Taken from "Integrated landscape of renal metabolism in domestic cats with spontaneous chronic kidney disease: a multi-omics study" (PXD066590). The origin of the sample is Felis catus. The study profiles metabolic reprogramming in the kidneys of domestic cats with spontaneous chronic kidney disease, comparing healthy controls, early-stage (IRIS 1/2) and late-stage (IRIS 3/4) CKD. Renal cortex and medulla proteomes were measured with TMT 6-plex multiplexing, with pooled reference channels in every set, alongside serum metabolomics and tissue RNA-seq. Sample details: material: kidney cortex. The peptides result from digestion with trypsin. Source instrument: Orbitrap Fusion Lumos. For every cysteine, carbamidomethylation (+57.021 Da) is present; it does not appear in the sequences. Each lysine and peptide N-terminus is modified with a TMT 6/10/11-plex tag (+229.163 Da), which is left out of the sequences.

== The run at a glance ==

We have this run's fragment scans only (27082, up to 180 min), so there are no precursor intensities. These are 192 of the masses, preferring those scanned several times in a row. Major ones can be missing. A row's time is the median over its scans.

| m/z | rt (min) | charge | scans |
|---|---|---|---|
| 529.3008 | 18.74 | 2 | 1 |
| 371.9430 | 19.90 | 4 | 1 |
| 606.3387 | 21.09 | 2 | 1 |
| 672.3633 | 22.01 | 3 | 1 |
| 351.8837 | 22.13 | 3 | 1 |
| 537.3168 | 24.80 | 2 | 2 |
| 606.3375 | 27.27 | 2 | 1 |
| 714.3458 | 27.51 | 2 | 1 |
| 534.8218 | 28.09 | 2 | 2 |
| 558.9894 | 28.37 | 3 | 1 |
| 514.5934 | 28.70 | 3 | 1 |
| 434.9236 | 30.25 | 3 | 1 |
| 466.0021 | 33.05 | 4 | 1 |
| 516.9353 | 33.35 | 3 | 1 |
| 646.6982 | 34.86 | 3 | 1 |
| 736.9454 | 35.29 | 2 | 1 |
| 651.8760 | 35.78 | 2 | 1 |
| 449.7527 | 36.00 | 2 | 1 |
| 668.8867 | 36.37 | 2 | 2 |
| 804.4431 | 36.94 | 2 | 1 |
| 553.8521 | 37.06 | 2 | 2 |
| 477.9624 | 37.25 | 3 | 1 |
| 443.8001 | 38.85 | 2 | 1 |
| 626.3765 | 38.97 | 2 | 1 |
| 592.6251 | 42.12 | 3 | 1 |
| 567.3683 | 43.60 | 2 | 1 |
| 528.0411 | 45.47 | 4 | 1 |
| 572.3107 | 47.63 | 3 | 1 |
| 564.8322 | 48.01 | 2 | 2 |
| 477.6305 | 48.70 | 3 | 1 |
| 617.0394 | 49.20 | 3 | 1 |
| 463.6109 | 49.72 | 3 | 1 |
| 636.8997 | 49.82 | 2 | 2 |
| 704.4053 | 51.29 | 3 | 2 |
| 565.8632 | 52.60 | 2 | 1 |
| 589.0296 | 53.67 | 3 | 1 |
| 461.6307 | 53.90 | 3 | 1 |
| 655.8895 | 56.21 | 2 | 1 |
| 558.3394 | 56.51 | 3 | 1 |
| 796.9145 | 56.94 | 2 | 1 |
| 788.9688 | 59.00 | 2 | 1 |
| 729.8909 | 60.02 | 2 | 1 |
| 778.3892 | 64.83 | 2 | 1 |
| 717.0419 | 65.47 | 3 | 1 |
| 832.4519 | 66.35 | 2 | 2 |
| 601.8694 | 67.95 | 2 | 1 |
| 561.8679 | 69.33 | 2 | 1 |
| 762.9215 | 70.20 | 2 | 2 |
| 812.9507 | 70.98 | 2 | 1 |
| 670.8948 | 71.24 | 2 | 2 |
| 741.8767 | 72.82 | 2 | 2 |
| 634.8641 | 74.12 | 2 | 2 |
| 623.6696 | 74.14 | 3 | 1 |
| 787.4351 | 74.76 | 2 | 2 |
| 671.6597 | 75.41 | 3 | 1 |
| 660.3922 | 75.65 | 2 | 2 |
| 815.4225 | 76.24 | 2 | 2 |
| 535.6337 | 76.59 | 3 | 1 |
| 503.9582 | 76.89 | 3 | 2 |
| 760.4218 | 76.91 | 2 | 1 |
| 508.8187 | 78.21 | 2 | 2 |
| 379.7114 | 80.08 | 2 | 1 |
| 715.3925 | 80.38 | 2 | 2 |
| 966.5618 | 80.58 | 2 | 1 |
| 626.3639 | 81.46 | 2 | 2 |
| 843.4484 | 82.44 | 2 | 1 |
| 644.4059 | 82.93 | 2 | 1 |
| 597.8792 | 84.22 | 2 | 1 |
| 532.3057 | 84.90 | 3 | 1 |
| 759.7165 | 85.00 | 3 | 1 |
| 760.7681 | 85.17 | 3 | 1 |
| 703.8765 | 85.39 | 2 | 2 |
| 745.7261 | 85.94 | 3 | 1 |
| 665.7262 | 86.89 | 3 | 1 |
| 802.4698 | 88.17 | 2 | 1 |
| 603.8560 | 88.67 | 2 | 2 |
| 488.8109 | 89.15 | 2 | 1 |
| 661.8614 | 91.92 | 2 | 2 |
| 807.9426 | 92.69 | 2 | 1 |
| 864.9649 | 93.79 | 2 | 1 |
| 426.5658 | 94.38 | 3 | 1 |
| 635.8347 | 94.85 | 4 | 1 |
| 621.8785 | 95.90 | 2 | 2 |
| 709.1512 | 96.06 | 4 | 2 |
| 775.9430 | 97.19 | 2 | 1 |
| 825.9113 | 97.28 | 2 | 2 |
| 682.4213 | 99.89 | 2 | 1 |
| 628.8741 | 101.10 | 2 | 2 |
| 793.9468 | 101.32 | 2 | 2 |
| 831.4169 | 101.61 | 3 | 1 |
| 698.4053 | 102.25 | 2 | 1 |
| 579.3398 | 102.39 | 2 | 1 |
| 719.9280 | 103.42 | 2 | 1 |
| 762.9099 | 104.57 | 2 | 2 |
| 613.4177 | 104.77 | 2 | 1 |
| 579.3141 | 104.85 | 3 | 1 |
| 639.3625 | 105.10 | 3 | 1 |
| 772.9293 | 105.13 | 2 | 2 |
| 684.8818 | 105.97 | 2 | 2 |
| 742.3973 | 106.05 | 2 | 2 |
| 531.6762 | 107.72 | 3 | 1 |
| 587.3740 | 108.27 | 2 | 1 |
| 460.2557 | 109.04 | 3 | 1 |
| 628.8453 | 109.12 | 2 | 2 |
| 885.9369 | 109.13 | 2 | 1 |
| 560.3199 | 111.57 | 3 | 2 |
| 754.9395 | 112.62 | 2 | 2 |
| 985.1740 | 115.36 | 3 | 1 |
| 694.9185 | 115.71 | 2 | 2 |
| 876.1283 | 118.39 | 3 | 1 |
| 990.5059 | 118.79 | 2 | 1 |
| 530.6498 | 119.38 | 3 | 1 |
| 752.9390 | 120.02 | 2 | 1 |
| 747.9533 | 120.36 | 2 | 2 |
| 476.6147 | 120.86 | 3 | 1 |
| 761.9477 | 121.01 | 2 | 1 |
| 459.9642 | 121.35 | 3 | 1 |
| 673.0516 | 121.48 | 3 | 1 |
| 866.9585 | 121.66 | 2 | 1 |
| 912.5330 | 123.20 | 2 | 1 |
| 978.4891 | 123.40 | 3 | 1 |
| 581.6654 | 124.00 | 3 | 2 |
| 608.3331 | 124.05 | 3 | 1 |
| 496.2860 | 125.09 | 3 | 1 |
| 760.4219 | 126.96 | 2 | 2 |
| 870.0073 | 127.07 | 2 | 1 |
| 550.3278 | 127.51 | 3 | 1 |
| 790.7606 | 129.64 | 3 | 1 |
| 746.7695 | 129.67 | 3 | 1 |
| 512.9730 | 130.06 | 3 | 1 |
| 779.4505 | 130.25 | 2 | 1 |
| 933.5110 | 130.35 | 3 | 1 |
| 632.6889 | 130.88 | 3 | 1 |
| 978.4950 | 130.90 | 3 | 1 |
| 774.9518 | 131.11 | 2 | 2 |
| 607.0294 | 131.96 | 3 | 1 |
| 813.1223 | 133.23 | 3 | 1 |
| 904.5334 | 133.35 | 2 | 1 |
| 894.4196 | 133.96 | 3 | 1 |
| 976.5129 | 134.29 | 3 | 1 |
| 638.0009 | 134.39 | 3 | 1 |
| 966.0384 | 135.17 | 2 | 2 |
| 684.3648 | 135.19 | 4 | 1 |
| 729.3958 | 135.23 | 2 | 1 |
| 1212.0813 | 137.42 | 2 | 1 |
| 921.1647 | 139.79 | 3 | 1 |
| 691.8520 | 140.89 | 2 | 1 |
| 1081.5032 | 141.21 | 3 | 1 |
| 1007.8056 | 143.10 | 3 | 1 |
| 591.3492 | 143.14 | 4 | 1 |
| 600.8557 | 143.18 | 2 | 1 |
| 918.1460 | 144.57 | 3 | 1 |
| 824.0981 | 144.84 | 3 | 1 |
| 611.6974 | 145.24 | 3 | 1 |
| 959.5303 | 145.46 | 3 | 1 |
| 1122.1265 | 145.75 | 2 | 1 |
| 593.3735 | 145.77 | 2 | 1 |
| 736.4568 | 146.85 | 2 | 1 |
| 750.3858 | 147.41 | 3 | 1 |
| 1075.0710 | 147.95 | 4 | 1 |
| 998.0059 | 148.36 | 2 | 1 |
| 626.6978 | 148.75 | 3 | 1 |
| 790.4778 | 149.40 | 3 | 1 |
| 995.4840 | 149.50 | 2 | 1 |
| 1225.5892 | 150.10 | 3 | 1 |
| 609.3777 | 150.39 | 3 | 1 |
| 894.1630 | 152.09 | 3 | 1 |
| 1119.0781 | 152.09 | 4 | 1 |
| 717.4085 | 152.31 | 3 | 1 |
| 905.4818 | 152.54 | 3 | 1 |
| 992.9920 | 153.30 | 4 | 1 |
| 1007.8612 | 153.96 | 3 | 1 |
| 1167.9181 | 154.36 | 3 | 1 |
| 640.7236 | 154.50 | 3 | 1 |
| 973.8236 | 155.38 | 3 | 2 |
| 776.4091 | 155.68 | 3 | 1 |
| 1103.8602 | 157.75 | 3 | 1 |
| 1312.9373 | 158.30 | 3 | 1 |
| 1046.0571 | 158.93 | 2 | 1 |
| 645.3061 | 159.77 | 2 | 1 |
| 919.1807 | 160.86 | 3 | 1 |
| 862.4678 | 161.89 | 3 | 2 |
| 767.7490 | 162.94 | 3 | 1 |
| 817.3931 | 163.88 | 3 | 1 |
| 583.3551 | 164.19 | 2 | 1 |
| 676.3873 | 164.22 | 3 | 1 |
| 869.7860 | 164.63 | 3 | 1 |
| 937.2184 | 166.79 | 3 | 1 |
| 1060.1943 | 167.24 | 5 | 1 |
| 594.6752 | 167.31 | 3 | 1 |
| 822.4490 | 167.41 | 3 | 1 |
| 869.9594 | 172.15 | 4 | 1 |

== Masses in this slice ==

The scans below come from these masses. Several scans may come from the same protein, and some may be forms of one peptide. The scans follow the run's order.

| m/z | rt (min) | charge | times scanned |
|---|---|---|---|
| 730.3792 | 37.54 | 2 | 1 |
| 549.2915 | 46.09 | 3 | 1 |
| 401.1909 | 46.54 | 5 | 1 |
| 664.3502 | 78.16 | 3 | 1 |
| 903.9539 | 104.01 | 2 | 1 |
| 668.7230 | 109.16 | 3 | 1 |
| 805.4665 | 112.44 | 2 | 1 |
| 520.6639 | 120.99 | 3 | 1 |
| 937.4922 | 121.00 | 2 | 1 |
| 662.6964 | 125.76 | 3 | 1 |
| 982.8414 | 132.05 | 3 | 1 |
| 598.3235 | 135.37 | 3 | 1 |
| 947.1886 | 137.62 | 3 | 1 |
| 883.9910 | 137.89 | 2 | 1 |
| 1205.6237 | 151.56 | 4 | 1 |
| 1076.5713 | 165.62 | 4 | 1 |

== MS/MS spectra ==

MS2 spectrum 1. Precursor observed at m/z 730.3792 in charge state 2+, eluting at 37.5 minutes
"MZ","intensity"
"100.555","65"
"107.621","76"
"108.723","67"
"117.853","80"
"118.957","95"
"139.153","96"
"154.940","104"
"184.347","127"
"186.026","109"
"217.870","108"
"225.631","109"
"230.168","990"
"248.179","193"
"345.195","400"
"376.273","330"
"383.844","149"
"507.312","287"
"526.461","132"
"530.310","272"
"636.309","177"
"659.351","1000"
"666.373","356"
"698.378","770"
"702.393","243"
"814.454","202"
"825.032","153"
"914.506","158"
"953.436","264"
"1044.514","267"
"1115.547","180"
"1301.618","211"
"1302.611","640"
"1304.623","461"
Peak labels: 230.168 is intact tag; 345.195 is b1; 376.273 is y1; 507.312 is y2; 636.309 is b4; 953.436 is b7; 1044.514 is y7; 1115.547 is y8
Call: DAGYSTEMK
Estimated confidence: 0.99
Next best: -
Source protein: L-fuconate dehydratase (ENOSF1, A0ABI7WES6)

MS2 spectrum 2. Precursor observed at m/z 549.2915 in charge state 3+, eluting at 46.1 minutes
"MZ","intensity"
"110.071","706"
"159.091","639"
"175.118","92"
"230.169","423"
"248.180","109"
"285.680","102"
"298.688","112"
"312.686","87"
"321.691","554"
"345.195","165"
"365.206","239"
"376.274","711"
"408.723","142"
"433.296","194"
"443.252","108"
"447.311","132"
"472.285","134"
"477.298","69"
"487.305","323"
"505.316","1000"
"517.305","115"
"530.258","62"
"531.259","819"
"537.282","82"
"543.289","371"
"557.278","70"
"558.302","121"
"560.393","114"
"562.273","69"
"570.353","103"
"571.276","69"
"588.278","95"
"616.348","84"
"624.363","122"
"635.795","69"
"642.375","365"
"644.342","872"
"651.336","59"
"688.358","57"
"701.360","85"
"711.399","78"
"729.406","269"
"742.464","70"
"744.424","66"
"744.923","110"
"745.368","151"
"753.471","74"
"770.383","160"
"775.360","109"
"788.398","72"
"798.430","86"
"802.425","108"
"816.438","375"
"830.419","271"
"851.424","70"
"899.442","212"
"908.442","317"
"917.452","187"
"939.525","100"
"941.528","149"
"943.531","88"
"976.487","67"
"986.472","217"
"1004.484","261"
Peak labels: 110.071 is immonium H; 159.091 is immonium W; 230.169 is intact tag; 312.686 is y3-H2O^2; 321.691 is y3^2; 345.195 is b1; 365.206 is y4^2; 376.274 is y1; 408.723 is y5^2; 487.305 is y2-H2O; 505.316 is y2; 531.259 is b3; 543.289 is p-H2O^3; 558.302 is y7^2; 562.273 is b8-H2O^2; 571.276 is b8^2; 616.348 is a4; 624.363 is y3-H2O; 635.795 is b9^2; 642.375 is y3; 644.342 is b4; 651.336 is y9^2; 711.399 is y4-H2O; 729.406 is y4; 798.430 is y5-H2O; 802.425 is a5; 816.438 is y5; 830.419 is b5; 899.442 is b6-H2O; 917.452 is b6; 976.487 is a7; 986.472 is b7-H2O; 1004.484 is b7
Call: DADLWSSHEK
Estimated confidence: 0.99
Next best: -
Source protein: Serine hydroxymethyltransferase (SHMT1, A0ABI7XTY9)

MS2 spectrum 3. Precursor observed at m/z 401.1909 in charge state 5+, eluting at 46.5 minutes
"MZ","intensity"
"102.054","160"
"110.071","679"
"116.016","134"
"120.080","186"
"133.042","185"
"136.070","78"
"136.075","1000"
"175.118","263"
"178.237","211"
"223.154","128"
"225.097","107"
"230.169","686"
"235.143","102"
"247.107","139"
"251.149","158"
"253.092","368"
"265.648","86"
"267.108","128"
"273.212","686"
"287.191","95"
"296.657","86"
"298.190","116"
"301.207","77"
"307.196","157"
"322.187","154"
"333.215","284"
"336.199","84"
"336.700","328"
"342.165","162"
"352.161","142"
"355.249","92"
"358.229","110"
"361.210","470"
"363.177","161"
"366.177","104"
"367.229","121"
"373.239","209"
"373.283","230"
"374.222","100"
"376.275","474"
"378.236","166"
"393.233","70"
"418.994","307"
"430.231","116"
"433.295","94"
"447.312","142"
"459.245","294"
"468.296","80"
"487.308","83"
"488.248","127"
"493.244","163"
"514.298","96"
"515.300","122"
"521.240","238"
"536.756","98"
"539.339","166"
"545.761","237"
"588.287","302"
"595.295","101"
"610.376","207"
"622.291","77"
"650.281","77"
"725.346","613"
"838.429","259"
Peak labels: 102.054 is immonium E; 110.071 is immonium H; 120.080 is immonium F; 133.042 is immonium C(cam); 136.075 is immonium Y; 175.118 is y1; 223.154 is internal HL-CO; 225.097 is internal DH-CO; 230.169 is intact tag; 251.149 is internal HL; 253.092 is internal DH; 267.108 is internal HE; 322.187 is y2; 333.215 is a1; 352.161 is internal VDH; 361.210 is b1; 363.177 is y5^2; 366.177 is internal DHL; 459.245 is y3; 488.248 is y7^2; 493.244 is a2; 521.240 is b2; 536.756 is y8-H2O^2; 545.761 is y8^2; 588.287 is y4; 595.295 is y9^2; 622.291 is a3; 650.281 is b3; 725.346 is y5; 838.429 is y6
Call: MCEYVDHLHEHFR
Estimated confidence: 0.99
Next best: -
Source protein: L-fuconate dehydratase (ENOSF1, A0ABI7WES6)

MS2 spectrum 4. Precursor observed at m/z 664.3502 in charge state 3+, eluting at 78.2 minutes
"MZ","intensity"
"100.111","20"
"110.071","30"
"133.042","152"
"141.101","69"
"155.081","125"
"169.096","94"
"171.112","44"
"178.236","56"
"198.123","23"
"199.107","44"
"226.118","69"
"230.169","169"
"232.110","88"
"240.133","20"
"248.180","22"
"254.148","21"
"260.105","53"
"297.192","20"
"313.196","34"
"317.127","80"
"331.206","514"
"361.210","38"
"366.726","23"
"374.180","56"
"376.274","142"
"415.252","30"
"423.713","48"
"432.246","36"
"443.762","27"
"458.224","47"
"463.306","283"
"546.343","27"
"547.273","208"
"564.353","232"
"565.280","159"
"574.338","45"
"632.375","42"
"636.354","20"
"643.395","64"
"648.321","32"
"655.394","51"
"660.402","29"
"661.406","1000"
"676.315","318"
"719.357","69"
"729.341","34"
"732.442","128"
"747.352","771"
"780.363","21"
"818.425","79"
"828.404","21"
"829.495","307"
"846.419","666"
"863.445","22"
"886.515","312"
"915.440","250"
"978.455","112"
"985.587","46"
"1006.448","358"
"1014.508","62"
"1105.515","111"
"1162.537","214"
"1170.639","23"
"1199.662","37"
Peak labels: 133.042 is immonium C(cam); 141.101 is internal PA-CO; 155.081 is internal GP; 169.096 is internal PA; 171.112 is internal AV; 199.107 is internal PT; 226.118 is internal GPA; 230.169 is intact tag; 232.110 is internal VC-CO; 254.148 is internal VGP; 260.105 is internal VC; 317.127 is internal CVG; 331.206 is y4^2; 361.210 is b1; 366.726 is y5^2; 376.274 is y1; 415.252 is y6^2; 432.246 is b2; 443.762 is y7^2; 463.306 is y2; 546.343 is y3-H2O; 547.273 is b3; 564.353 is y3; 643.395 is y4-H2O; 648.321 is a4; 661.406 is y4; 676.315 is b4; 719.357 is a5; 729.341 is b5-H2O; 732.442 is y5; 747.352 is b5; 818.425 is a6; 828.404 is b6-H2O; 829.495 is y6; 846.419 is b6; 886.515 is y7; 978.455 is a7; 985.587 is y8; 1006.448 is b7; 1105.515 is b8; 1162.537 is b9
Call: MADEAVCVGPAPTSK
Estimated confidence: 0.99
Next best: -
Source protein: Propionyl-CoA carboxylase alpha chain, mitochondrial (PCCA, A0ABI7WMA6)

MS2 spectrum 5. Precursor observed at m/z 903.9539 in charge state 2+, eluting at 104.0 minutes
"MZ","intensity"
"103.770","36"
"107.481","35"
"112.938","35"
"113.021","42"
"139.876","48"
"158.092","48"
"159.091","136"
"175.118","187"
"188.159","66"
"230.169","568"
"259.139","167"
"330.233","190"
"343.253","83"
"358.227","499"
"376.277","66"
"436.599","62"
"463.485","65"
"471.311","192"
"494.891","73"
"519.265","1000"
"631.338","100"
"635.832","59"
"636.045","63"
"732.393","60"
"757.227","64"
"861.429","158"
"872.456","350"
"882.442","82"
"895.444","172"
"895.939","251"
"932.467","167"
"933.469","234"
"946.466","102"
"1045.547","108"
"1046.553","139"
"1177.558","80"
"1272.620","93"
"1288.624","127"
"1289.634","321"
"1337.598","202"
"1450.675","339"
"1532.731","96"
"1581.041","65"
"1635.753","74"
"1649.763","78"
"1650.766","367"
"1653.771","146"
Peak labels: 158.092 is y1-NH3; 159.091 is immonium W; 175.118 is y1; 230.169 is intact tag; 259.139 is y2-NH3; 330.233 is a1; 358.227 is b1; 471.311 is b2; 519.265 is y4; 631.338 is b3; 732.393 is b4; 861.429 is b5; 895.444 is p-NH3^2; 895.939 is p-NH3^2+i; 932.467 is b6; 946.466 is y8; 1045.547 is b7; 1046.553 is b7+i; 1288.624 is b9
Call: QLCTEALQDGWTR
Estimated confidence: 0.99
Next best: -
Source protein: L-fuconate dehydratase (ENOSF1, A0ABI7WES6)

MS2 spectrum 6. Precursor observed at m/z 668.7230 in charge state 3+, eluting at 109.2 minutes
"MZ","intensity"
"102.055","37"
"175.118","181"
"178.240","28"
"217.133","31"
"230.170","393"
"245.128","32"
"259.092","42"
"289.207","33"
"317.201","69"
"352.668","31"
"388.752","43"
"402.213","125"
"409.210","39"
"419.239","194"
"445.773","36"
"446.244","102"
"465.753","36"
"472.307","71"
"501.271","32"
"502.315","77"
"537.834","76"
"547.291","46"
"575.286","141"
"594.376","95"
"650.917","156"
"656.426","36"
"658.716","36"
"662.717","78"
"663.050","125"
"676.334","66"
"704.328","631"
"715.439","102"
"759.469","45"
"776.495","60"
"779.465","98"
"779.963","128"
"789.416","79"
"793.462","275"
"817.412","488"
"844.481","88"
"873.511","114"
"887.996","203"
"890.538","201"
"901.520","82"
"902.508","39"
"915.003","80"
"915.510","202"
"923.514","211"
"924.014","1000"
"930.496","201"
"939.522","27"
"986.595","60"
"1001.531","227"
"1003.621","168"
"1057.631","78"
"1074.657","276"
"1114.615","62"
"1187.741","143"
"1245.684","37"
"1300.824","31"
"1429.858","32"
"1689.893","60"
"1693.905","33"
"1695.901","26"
Peak labels: 102.055 is immonium E; 175.118 is y1; 217.133 is internal PF-CO; 230.170 is intact tag; 245.128 is internal PF; 259.092 is internal EE; 289.207 is a1; 317.201 is b1; 388.752 is y4^2; 402.213 is y3-NH3; 419.239 is y3; 445.773 is y5^2; 446.244 is b2; 472.307 is internal NK; 502.315 is y6^2; 537.834 is y7^2; 547.291 is a3; 575.286 is b3; 594.376 is y8^2; 650.917 is y9^2; 656.426 is internal AINK; 662.717 is p-H2O^3; 663.050 is p-NH3^3; 676.334 is a4; 704.328 is b4; 715.439 is y10^2; 759.469 is y4-NH3; 776.495 is y4; 779.963 is y11^2; 789.416 is a5; 793.462 is b10^2; 817.412 is b5; 844.481 is y12^2; 873.511 is y5-NH3; 890.538 is y5; 930.496 is b6; 986.595 is y6-NH3; 1001.531 is b7; 1003.621 is y6; 1057.631 is y7-NH3; 1074.657 is y7; 1114.615 is b8; 1187.741 is y8; 1300.824 is y9; 1429.858 is y10
Call: SEEEILAINKPFR
Estimated confidence: 0.99
Next best: -
Source protein: Carboxylic ester hydrolase (CES2, A0ABI7W7D5)

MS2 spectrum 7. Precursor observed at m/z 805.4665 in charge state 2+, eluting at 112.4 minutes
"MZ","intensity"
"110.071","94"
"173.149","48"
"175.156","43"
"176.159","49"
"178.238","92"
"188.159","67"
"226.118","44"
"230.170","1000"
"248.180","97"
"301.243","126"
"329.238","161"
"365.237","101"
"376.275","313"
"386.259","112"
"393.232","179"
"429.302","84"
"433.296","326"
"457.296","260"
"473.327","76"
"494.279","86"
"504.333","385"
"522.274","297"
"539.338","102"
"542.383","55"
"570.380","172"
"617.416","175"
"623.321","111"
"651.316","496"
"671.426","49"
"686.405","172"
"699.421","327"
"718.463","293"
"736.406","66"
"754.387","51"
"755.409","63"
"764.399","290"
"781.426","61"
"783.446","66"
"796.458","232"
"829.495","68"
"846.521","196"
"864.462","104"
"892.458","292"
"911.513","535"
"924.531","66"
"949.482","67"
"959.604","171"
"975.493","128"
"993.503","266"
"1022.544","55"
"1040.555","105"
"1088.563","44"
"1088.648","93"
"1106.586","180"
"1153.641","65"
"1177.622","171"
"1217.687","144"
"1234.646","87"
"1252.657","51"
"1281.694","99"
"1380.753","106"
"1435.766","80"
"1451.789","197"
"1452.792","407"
Peak labels: 230.170 is intact tag; 365.237 is a1; 376.275 is y1; 393.232 is b1; 433.296 is y2; 494.279 is a2; 504.333 is y3; 522.274 is b2; 617.416 is y4; 623.321 is a3; 651.316 is b3; 718.463 is y5; 736.406 is a4; 764.399 is b4; 796.458 is p-H2O^2; 829.495 is y6-NH3; 846.521 is y6; 864.462 is a5; 892.458 is b5; 959.604 is y7; 975.493 is b6-H2O; 993.503 is b6; 1088.648 is y8; 1106.586 is b7; 1177.622 is b8; 1217.687 is y9; 1234.646 is b9
Call: YEELQTLAGK
Estimated confidence: 0.99
Next best: -
Source protein: Keratin, type II cytoskeletal 8 (KRT8, A0ABI8AMH6) (or a close relative)

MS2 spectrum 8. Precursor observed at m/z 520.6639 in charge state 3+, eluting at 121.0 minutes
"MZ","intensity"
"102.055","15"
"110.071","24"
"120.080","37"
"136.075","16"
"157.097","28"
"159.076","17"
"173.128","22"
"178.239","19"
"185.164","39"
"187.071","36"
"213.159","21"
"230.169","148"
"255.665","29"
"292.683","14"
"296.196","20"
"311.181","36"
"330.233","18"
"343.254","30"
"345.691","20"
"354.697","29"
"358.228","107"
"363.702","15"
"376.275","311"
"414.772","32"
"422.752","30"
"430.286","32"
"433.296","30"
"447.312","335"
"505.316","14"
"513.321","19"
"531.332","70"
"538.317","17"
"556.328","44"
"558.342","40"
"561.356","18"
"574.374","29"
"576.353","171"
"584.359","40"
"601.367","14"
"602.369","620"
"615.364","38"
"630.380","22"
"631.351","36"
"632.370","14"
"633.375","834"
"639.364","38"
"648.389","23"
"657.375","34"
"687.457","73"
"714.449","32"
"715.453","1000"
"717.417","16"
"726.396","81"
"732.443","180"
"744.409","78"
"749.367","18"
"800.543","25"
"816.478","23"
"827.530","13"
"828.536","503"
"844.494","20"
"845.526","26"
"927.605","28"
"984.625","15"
Peak labels: 102.055 is immonium E; 157.097 is internal VG; 159.076 is internal GE-CO; 185.164 is internal LV-CO; 187.071 is internal GE; 213.159 is internal LV; 230.169 is intact tag; 343.254 is b1; 376.275 is y1; 430.286 is b2; 447.312 is y2; 513.321 is b3-H2O; 531.332 is b3; 558.342 is y3-H2O; 574.374 is a4; 576.353 is y3; 584.359 is b4-H2O; 602.369 is b4; 615.364 is y4-H2O; 633.375 is y4; 687.457 is a5; 715.453 is b5; 732.443 is y5; 800.543 is a6; 828.536 is b6; 845.526 is y6; 927.605 is b7; 984.625 is b8
Call: LSTAILVGEAK
Estimated confidence: 0.99
Next best: -
Source protein: methylmalonate-semialdehyde dehydrogenase (CoA acylating) (ALDH6A1, A0ABI8AAA9)

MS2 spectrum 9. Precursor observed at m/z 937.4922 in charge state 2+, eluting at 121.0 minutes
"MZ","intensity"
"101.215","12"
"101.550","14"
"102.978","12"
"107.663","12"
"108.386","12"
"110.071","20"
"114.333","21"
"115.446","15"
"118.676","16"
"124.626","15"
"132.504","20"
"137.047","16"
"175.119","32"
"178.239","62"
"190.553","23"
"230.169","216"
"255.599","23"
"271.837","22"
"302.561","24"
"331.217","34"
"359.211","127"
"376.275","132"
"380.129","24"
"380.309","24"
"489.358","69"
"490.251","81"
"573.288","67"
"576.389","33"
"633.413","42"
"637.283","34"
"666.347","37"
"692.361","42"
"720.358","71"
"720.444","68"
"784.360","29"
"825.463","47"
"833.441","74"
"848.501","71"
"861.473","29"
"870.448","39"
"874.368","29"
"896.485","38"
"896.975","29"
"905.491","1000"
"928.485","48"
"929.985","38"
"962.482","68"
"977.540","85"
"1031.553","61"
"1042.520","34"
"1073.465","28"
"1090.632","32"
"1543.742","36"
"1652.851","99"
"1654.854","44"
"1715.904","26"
Peak labels: 230.169 is intact tag; 331.217 is a1; 359.211 is b1; 376.275 is y1; 489.358 is y2; 490.251 is b2; 573.288 is b3-CH4SO; 576.389 is y3; 633.413 is y4; 637.283 is b3; 720.358 is b4-CH4SO; 720.444 is y5; 784.360 is b4; 833.441 is b5-CH4SO; 848.501 is y6; 905.491 is p-CH4SO^2; 928.485 is p-H2O^2; 962.482 is b6-CH4SO; 977.540 is y7; 1090.632 is y8
Call: EMM(+15.99)FLEQSGSLK
Estimated confidence: 0.98
Next best: -
Source protein: L-gulonate 3-dehydrogenase (CRYL1, A0ABI7YSW0)

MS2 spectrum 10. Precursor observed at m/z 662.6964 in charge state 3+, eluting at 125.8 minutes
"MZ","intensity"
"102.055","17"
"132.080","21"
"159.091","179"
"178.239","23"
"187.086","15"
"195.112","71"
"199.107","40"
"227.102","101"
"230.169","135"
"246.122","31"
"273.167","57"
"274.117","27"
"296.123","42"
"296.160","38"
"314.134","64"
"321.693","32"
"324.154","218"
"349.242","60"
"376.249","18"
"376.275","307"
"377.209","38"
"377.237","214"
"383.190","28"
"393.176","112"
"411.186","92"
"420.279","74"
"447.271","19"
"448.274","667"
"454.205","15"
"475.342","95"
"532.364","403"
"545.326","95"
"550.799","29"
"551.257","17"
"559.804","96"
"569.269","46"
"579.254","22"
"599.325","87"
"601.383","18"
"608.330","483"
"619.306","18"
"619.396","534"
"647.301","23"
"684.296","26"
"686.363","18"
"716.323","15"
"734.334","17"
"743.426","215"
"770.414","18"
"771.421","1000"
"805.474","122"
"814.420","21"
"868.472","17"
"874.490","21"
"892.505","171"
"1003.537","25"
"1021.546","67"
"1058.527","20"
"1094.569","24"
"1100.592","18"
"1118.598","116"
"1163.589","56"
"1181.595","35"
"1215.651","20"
Peak labels: 102.055 is immonium E; 159.091 is immonium W; 195.112 is internal PP; 199.107 is internal PE-CO; 227.102 is internal PE; 230.169 is intact tag; 246.122 is internal SW-CO; 274.117 is internal SW; 296.123 is internal PES-H2O; 314.134 is internal PES; 324.154 is internal PPE; 349.242 is a1; 376.275 is y1; 377.237 is b1; 411.186 is internal PPES; 420.279 is a2; 448.274 is b2; 475.342 is y2; 532.364 is y3; 545.326 is b3; 550.799 is y8-H2O^2; 559.804 is y8^2; 599.325 is y9-H2O^2; 601.383 is y4-H2O; 608.330 is y9^2; 619.396 is y4; 647.301 is internal PPEPPE; 684.296 is internal PPESWS; 743.426 is a5; 771.421 is b5; 805.474 is y5; 868.472 is b6; 874.490 is y6-H2O; 892.505 is y6; 1003.537 is y7-H2O; 1021.546 is y7; 1094.569 is b8; 1100.592 is y8-H2O; 1118.598 is y8; 1163.589 is b9-H2O; 1181.595 is b9; 1215.651 is y9
Call: FAPPEPPESWSGVK
Estimated confidence: 0.99
Next best: -
Source protein: Carboxylic ester hydrolase (CES2, A0ABI7W7D5)

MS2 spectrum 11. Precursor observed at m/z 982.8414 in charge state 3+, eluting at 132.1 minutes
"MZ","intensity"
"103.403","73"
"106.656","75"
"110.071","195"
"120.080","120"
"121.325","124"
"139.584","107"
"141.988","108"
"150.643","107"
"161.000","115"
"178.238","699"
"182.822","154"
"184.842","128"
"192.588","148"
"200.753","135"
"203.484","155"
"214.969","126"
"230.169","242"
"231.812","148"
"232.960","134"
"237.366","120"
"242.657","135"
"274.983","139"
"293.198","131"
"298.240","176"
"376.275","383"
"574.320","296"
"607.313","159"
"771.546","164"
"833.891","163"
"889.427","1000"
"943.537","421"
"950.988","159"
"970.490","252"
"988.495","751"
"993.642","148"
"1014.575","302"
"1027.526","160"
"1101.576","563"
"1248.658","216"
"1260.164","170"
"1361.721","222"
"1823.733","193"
Peak labels: 110.071 is immonium H; 120.080 is immonium F; 230.169 is intact tag; 376.275 is y1; 574.320 is b3; 889.427 is b6; 943.537 is y7-CH4SO; 970.490 is b16^2; 988.495 is b7; 1014.575 is y8-CH4SO; 1101.576 is b8; 1248.658 is b9; 1361.721 is b10
Call: CLAAEDVIFIGPDTHAIQAM(+15.99)GDK
Estimated confidence: 0.90
Next best: -
Source protein: Propionyl-CoA carboxylase alpha chain, mitochondrial (PCCA, A0ABI7WMA6)

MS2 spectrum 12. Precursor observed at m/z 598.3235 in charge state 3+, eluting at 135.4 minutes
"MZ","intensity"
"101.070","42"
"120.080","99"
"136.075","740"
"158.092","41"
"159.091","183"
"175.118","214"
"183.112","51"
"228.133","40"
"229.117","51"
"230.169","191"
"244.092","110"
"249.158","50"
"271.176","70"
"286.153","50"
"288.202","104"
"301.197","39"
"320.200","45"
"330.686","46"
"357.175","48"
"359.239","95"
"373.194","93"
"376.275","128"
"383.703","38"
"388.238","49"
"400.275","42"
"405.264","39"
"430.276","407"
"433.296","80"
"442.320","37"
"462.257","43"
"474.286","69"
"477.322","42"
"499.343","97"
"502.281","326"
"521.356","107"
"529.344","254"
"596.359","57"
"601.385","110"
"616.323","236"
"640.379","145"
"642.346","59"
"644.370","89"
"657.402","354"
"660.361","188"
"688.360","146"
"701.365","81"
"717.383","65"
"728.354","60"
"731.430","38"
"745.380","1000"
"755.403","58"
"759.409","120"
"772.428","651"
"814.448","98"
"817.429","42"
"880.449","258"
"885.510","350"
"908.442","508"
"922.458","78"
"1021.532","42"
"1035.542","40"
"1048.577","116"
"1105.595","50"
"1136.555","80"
Peak labels: 101.070 is immonium Q; 136.075 is immonium Y; 158.092 is y1-NH3; 159.091 is immonium W; 175.118 is y1; 228.133 is internal QV; 229.117 is internal LD; 230.169 is intact tag; 244.092 is internal DQ; 271.176 is y2-NH3; 288.202 is y2; 357.175 is internal LDQ; 359.239 is y3; 388.238 is b2; 430.276 is y4; 474.286 is a3; 502.281 is b3; 529.344 is y5; 640.379 is y6-NH3; 657.402 is y6; 660.361 is a4; 688.360 is b4; 717.383 is a5; 728.354 is b5-NH3; 745.380 is b5; 755.403 is y7-NH3; 772.428 is y7; 880.449 is a6; 885.510 is y8; 908.442 is b6; 1021.532 is b7; 1048.577 is y9; 1105.595 is y10; 1136.555 is b8
Call: TGNWGYLDQVAALR
Estimated confidence: 0.99
Next best: -
Source protein: Carboxylic ester hydrolase (CES2, A0ABI7W7D5)

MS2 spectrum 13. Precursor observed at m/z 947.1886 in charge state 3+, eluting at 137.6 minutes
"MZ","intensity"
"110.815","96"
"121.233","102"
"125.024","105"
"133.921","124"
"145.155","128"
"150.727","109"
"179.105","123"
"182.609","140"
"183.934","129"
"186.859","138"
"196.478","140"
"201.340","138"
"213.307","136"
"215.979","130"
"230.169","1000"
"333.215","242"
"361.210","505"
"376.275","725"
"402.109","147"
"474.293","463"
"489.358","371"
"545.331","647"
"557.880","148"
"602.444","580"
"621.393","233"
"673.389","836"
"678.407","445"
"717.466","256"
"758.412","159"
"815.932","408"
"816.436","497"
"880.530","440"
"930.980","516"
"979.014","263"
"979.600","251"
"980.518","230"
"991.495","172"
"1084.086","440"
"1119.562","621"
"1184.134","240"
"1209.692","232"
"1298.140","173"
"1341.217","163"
Peak labels: 230.169 is intact tag; 333.215 is a1; 361.210 is b1; 376.275 is y1; 474.293 is b2; 489.358 is y2; 545.331 is b3; 602.444 is y3; 673.389 is b4; 678.407 is b8^2; 717.466 is y4; 815.932 is b10^2; 816.436 is b10^2+i; 880.530 is y5; 930.980 is b12^2; 979.014 is y12^2; 979.600 is y6; 980.518 is b13^2; 1084.086 is y14^2; 1119.562 is b15^2; 1209.692 is y8
Call: MLAQPLKDCDTEVYDIIK
Estimated confidence: 0.99
Next best: -
Source protein: Serine hydroxymethyltransferase (SHMT1, A0ABI7XTY9)

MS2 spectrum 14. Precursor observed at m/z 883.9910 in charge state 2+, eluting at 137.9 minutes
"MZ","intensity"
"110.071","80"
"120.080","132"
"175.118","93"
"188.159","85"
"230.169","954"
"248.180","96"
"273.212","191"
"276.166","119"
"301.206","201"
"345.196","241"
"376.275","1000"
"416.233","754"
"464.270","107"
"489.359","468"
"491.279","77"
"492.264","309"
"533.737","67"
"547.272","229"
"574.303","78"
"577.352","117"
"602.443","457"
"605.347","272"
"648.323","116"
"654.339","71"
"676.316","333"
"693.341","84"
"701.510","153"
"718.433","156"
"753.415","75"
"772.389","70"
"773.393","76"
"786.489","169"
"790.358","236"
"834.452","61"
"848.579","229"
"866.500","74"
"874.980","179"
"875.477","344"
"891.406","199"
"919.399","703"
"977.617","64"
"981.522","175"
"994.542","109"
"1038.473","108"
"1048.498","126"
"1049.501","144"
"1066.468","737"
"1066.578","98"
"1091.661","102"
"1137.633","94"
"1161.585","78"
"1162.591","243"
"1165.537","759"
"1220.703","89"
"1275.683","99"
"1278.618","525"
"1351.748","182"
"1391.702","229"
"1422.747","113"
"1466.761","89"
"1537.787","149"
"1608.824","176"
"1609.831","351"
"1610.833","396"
Peak labels: 120.080 is immonium F; 230.169 is intact tag; 273.212 is a1; 301.206 is b1; 376.275 is y1; 416.233 is b2; 489.359 is y2; 547.272 is b3; 602.443 is y3; 648.323 is a4; 676.316 is b4; 701.510 is y4; 790.358 is b5; 848.579 is y5; 874.980 is p-H2O^2; 875.477 is p-NH3^2; 891.406 is a6; 919.399 is b6; 977.617 is y6; 1038.473 is a7; 1066.468 is b7; 1091.661 is y7; 1165.537 is b8; 1220.703 is y8; 1278.618 is b9; 1351.748 is y9; 1391.702 is b10; 1466.761 is y10
Call: ADMENEFVLIK
Estimated confidence: 0.99
Next best: -
Source protein: Keratin, type II cytoskeletal 8 (KRT8, A0ABI8AMH6) (or a close relative)

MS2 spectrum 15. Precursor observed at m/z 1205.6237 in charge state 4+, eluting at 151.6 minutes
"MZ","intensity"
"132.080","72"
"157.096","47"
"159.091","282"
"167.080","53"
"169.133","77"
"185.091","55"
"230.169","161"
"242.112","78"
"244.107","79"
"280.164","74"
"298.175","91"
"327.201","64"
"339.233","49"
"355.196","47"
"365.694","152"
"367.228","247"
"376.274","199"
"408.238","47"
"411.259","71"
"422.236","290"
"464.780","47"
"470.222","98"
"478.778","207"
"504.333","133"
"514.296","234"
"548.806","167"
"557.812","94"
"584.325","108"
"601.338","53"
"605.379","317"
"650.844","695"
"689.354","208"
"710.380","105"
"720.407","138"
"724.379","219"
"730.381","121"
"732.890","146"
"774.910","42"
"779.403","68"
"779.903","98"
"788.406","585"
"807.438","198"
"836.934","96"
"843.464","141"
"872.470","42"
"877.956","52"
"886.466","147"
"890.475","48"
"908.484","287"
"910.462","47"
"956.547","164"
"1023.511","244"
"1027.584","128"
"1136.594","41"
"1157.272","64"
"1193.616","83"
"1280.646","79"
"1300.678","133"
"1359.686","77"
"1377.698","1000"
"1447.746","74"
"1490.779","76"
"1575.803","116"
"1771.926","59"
Peak labels: 157.096 is internal GV; 159.091 is immonium W; 167.080 is internal PS-H2O; 185.091 is internal PS; 230.169 is intact tag; 242.112 is internal PSG; 244.107 is internal GW; 280.164 is internal PSI-H2O; 298.175 is internal PSI; 339.233 is a1; 355.196 is internal IPSG; 365.694 is b4^2; 367.228 is b1; 376.274 is y1; 411.259 is internal PSII; 422.236 is b5^2; 470.222 is internal PSGLD; 478.778 is b6^2; 504.333 is y2; 514.296 is b7^2; 548.806 is b8-H2O^2; 557.812 is b8^2; 584.325 is b9-H2O^2; 601.338 is b3; 605.379 is y3; 650.844 is b10^2; 689.354 is y11^2; 720.407 is y4; 724.379 is b11^2; 730.381 is b4; 779.403 is b12-H2O^2; 779.903 is b12-H2O^2+i; 788.406 is b12^2; 807.438 is y5; 836.934 is b13^2; 843.464 is b5; 877.956 is b14-NH3^2; 886.466 is b14^2; 890.475 is y6-H2O; 908.484 is y6; 956.547 is b6; 1023.511 is y7; 1027.584 is b7; 1136.594 is y8; 1193.616 is y9; 1280.646 is y10; 1300.678 is b10; 1359.686 is y11-H2O; 1377.698 is y11; 1447.746 is b11; 1490.779 is y12; 1575.803 is b12; 1771.926 is b14
Call: HPHELLASADFQPVPSIIGVNNDEYGWLIPSGLDTSDTQK
Estimated confidence: 0.99
Next best: -
Source protein: Carboxylic ester hydrolase (CES2, A0ABI7W7D5)

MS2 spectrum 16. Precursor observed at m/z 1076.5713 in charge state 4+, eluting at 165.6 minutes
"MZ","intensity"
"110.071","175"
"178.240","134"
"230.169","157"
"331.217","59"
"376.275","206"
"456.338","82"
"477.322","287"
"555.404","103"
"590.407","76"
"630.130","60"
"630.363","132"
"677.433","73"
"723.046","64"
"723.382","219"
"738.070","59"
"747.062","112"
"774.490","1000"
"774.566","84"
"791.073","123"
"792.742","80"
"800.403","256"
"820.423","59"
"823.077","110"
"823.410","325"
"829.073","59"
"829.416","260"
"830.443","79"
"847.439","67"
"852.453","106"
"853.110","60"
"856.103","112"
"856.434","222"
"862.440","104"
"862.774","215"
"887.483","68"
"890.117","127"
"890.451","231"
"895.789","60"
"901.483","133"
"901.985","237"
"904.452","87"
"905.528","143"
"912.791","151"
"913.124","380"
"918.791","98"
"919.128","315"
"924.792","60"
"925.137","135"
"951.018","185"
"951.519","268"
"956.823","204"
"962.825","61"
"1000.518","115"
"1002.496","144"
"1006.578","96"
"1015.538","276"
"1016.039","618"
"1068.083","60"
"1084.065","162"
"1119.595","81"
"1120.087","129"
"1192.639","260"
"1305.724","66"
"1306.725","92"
Peak labels: 110.071 is immonium H; 230.169 is intact tag; 331.217 is b1; 376.275 is y1; 477.322 is y2; 590.407 is y3; 630.363 is b4; 677.433 is y4; 723.046 is b18^3; 774.490 is y5; 829.073 is b21^3; 830.443 is b6; 895.789 is b23^3; 901.483 is b15^2; 901.985 is b15^2+i; 905.528 is y6; 924.792 is b24^3; 951.018 is b16^2; 951.519 is b16^2+i; 1002.496 is b8; 1006.578 is y7; 1015.538 is b17^2; 1016.039 is b17^2+i; 1084.065 is b18^2; 1119.595 is b19^2; 1120.087 is b19^2+i; 1192.639 is y9; 1305.724 is y10; 1306.725 is y10+i
Call: TLADAEGDVFRGLQVVEHACSVTSLLLGETMPSITK
Estimated confidence: 0.99
Next best: -
Source protein: methylmalonate-semialdehyde dehydrogenase (CoA acylating) (ALDH6A1, A0ABI8AAA9)

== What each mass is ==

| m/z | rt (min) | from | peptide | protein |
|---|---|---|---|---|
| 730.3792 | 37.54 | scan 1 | DAGYSTEMK | ENOSF1 |
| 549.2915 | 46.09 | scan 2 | DADLWSSHEK | SHMT1 |
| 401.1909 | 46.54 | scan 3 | MCEYVDHLHEHFR | ENOSF1 |
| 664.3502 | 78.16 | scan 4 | MADEAVCVGPAPTSK | PCCA |
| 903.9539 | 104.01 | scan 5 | QLCTEALQDGWTR | ENOSF1 |
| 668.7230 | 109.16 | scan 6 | SEEEILAINKPFR | CES2 |
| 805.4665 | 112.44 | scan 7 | YEELQTLAGK | KRT8 (or a close relative) |
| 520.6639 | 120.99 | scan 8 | LSTAILVGEAK | ALDH6A1 |
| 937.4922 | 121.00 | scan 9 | EMM(+15.99)FLEQSGSLK | CRYL1 |
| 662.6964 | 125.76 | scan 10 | FAPPEPPESWSGVK | CES2 |
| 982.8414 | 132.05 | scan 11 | CLAAEDVIFIGPDTHAIQAM(+15.99)GDK | PCCA |
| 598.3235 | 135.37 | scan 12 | TGNWGYLDQVAALR | CES2 |
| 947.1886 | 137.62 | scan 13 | MLAQPLKDCDTEVYDIIK | SHMT1 |
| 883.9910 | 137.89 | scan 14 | ADMENEFVLIK | KRT8 (or a close relative) |
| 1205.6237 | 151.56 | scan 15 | HPHELLASADFQPVPSIIGVNNDEYGWLIPSGLDTSDTQK | CES2 |
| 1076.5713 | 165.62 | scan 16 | TLADAEGDVFRGLQVVEHACSVTSLLLGETMPSITK | ALDH6A1 |

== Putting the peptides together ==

- Scans 1, 3 and 5: 3 peptides of L-fuconate dehydratase (ENOSF1, A0ABI7WES6). These scans cover residues 206-218, 384-396 and 411-419 of its 443 residues.
- Scans 2 and 13: 2 peptides of Serine hydroxymethyltransferase (SHMT1, A0ABI7XTY9). These scans cover residues 11-38 of its 445 residues.
- Scans 4 and 11: 2 peptides of Propionyl-CoA carboxylase alpha chain, mitochondrial (PCCA, A0ABI7WMA6). These scans cover residues 109-123 and 159-181 of its 734 residues.
- Scans 6, 10, 12 and 15: 4 peptides of Carboxylic ester hydrolase (CES2, A0ABI7W7D5). These scans cover residues 92-105, 212-225, 315-327 and 341-380 of its 611 residues.
- Scans 7 and 14: 2 peptides of Keratin, type II cytoskeletal 8 (KRT8, A0ABI8AMH6). These scans cover residues 232-242 and 331-340 of its 528 residues.
- Scans 8 and 16: 2 peptides of methylmalonate-semialdehyde dehydrogenase (CoA acylating) (ALDH6A1, A0ABI8AAA9). These scans cover residues 165-200 and 355-365 of its 570 residues.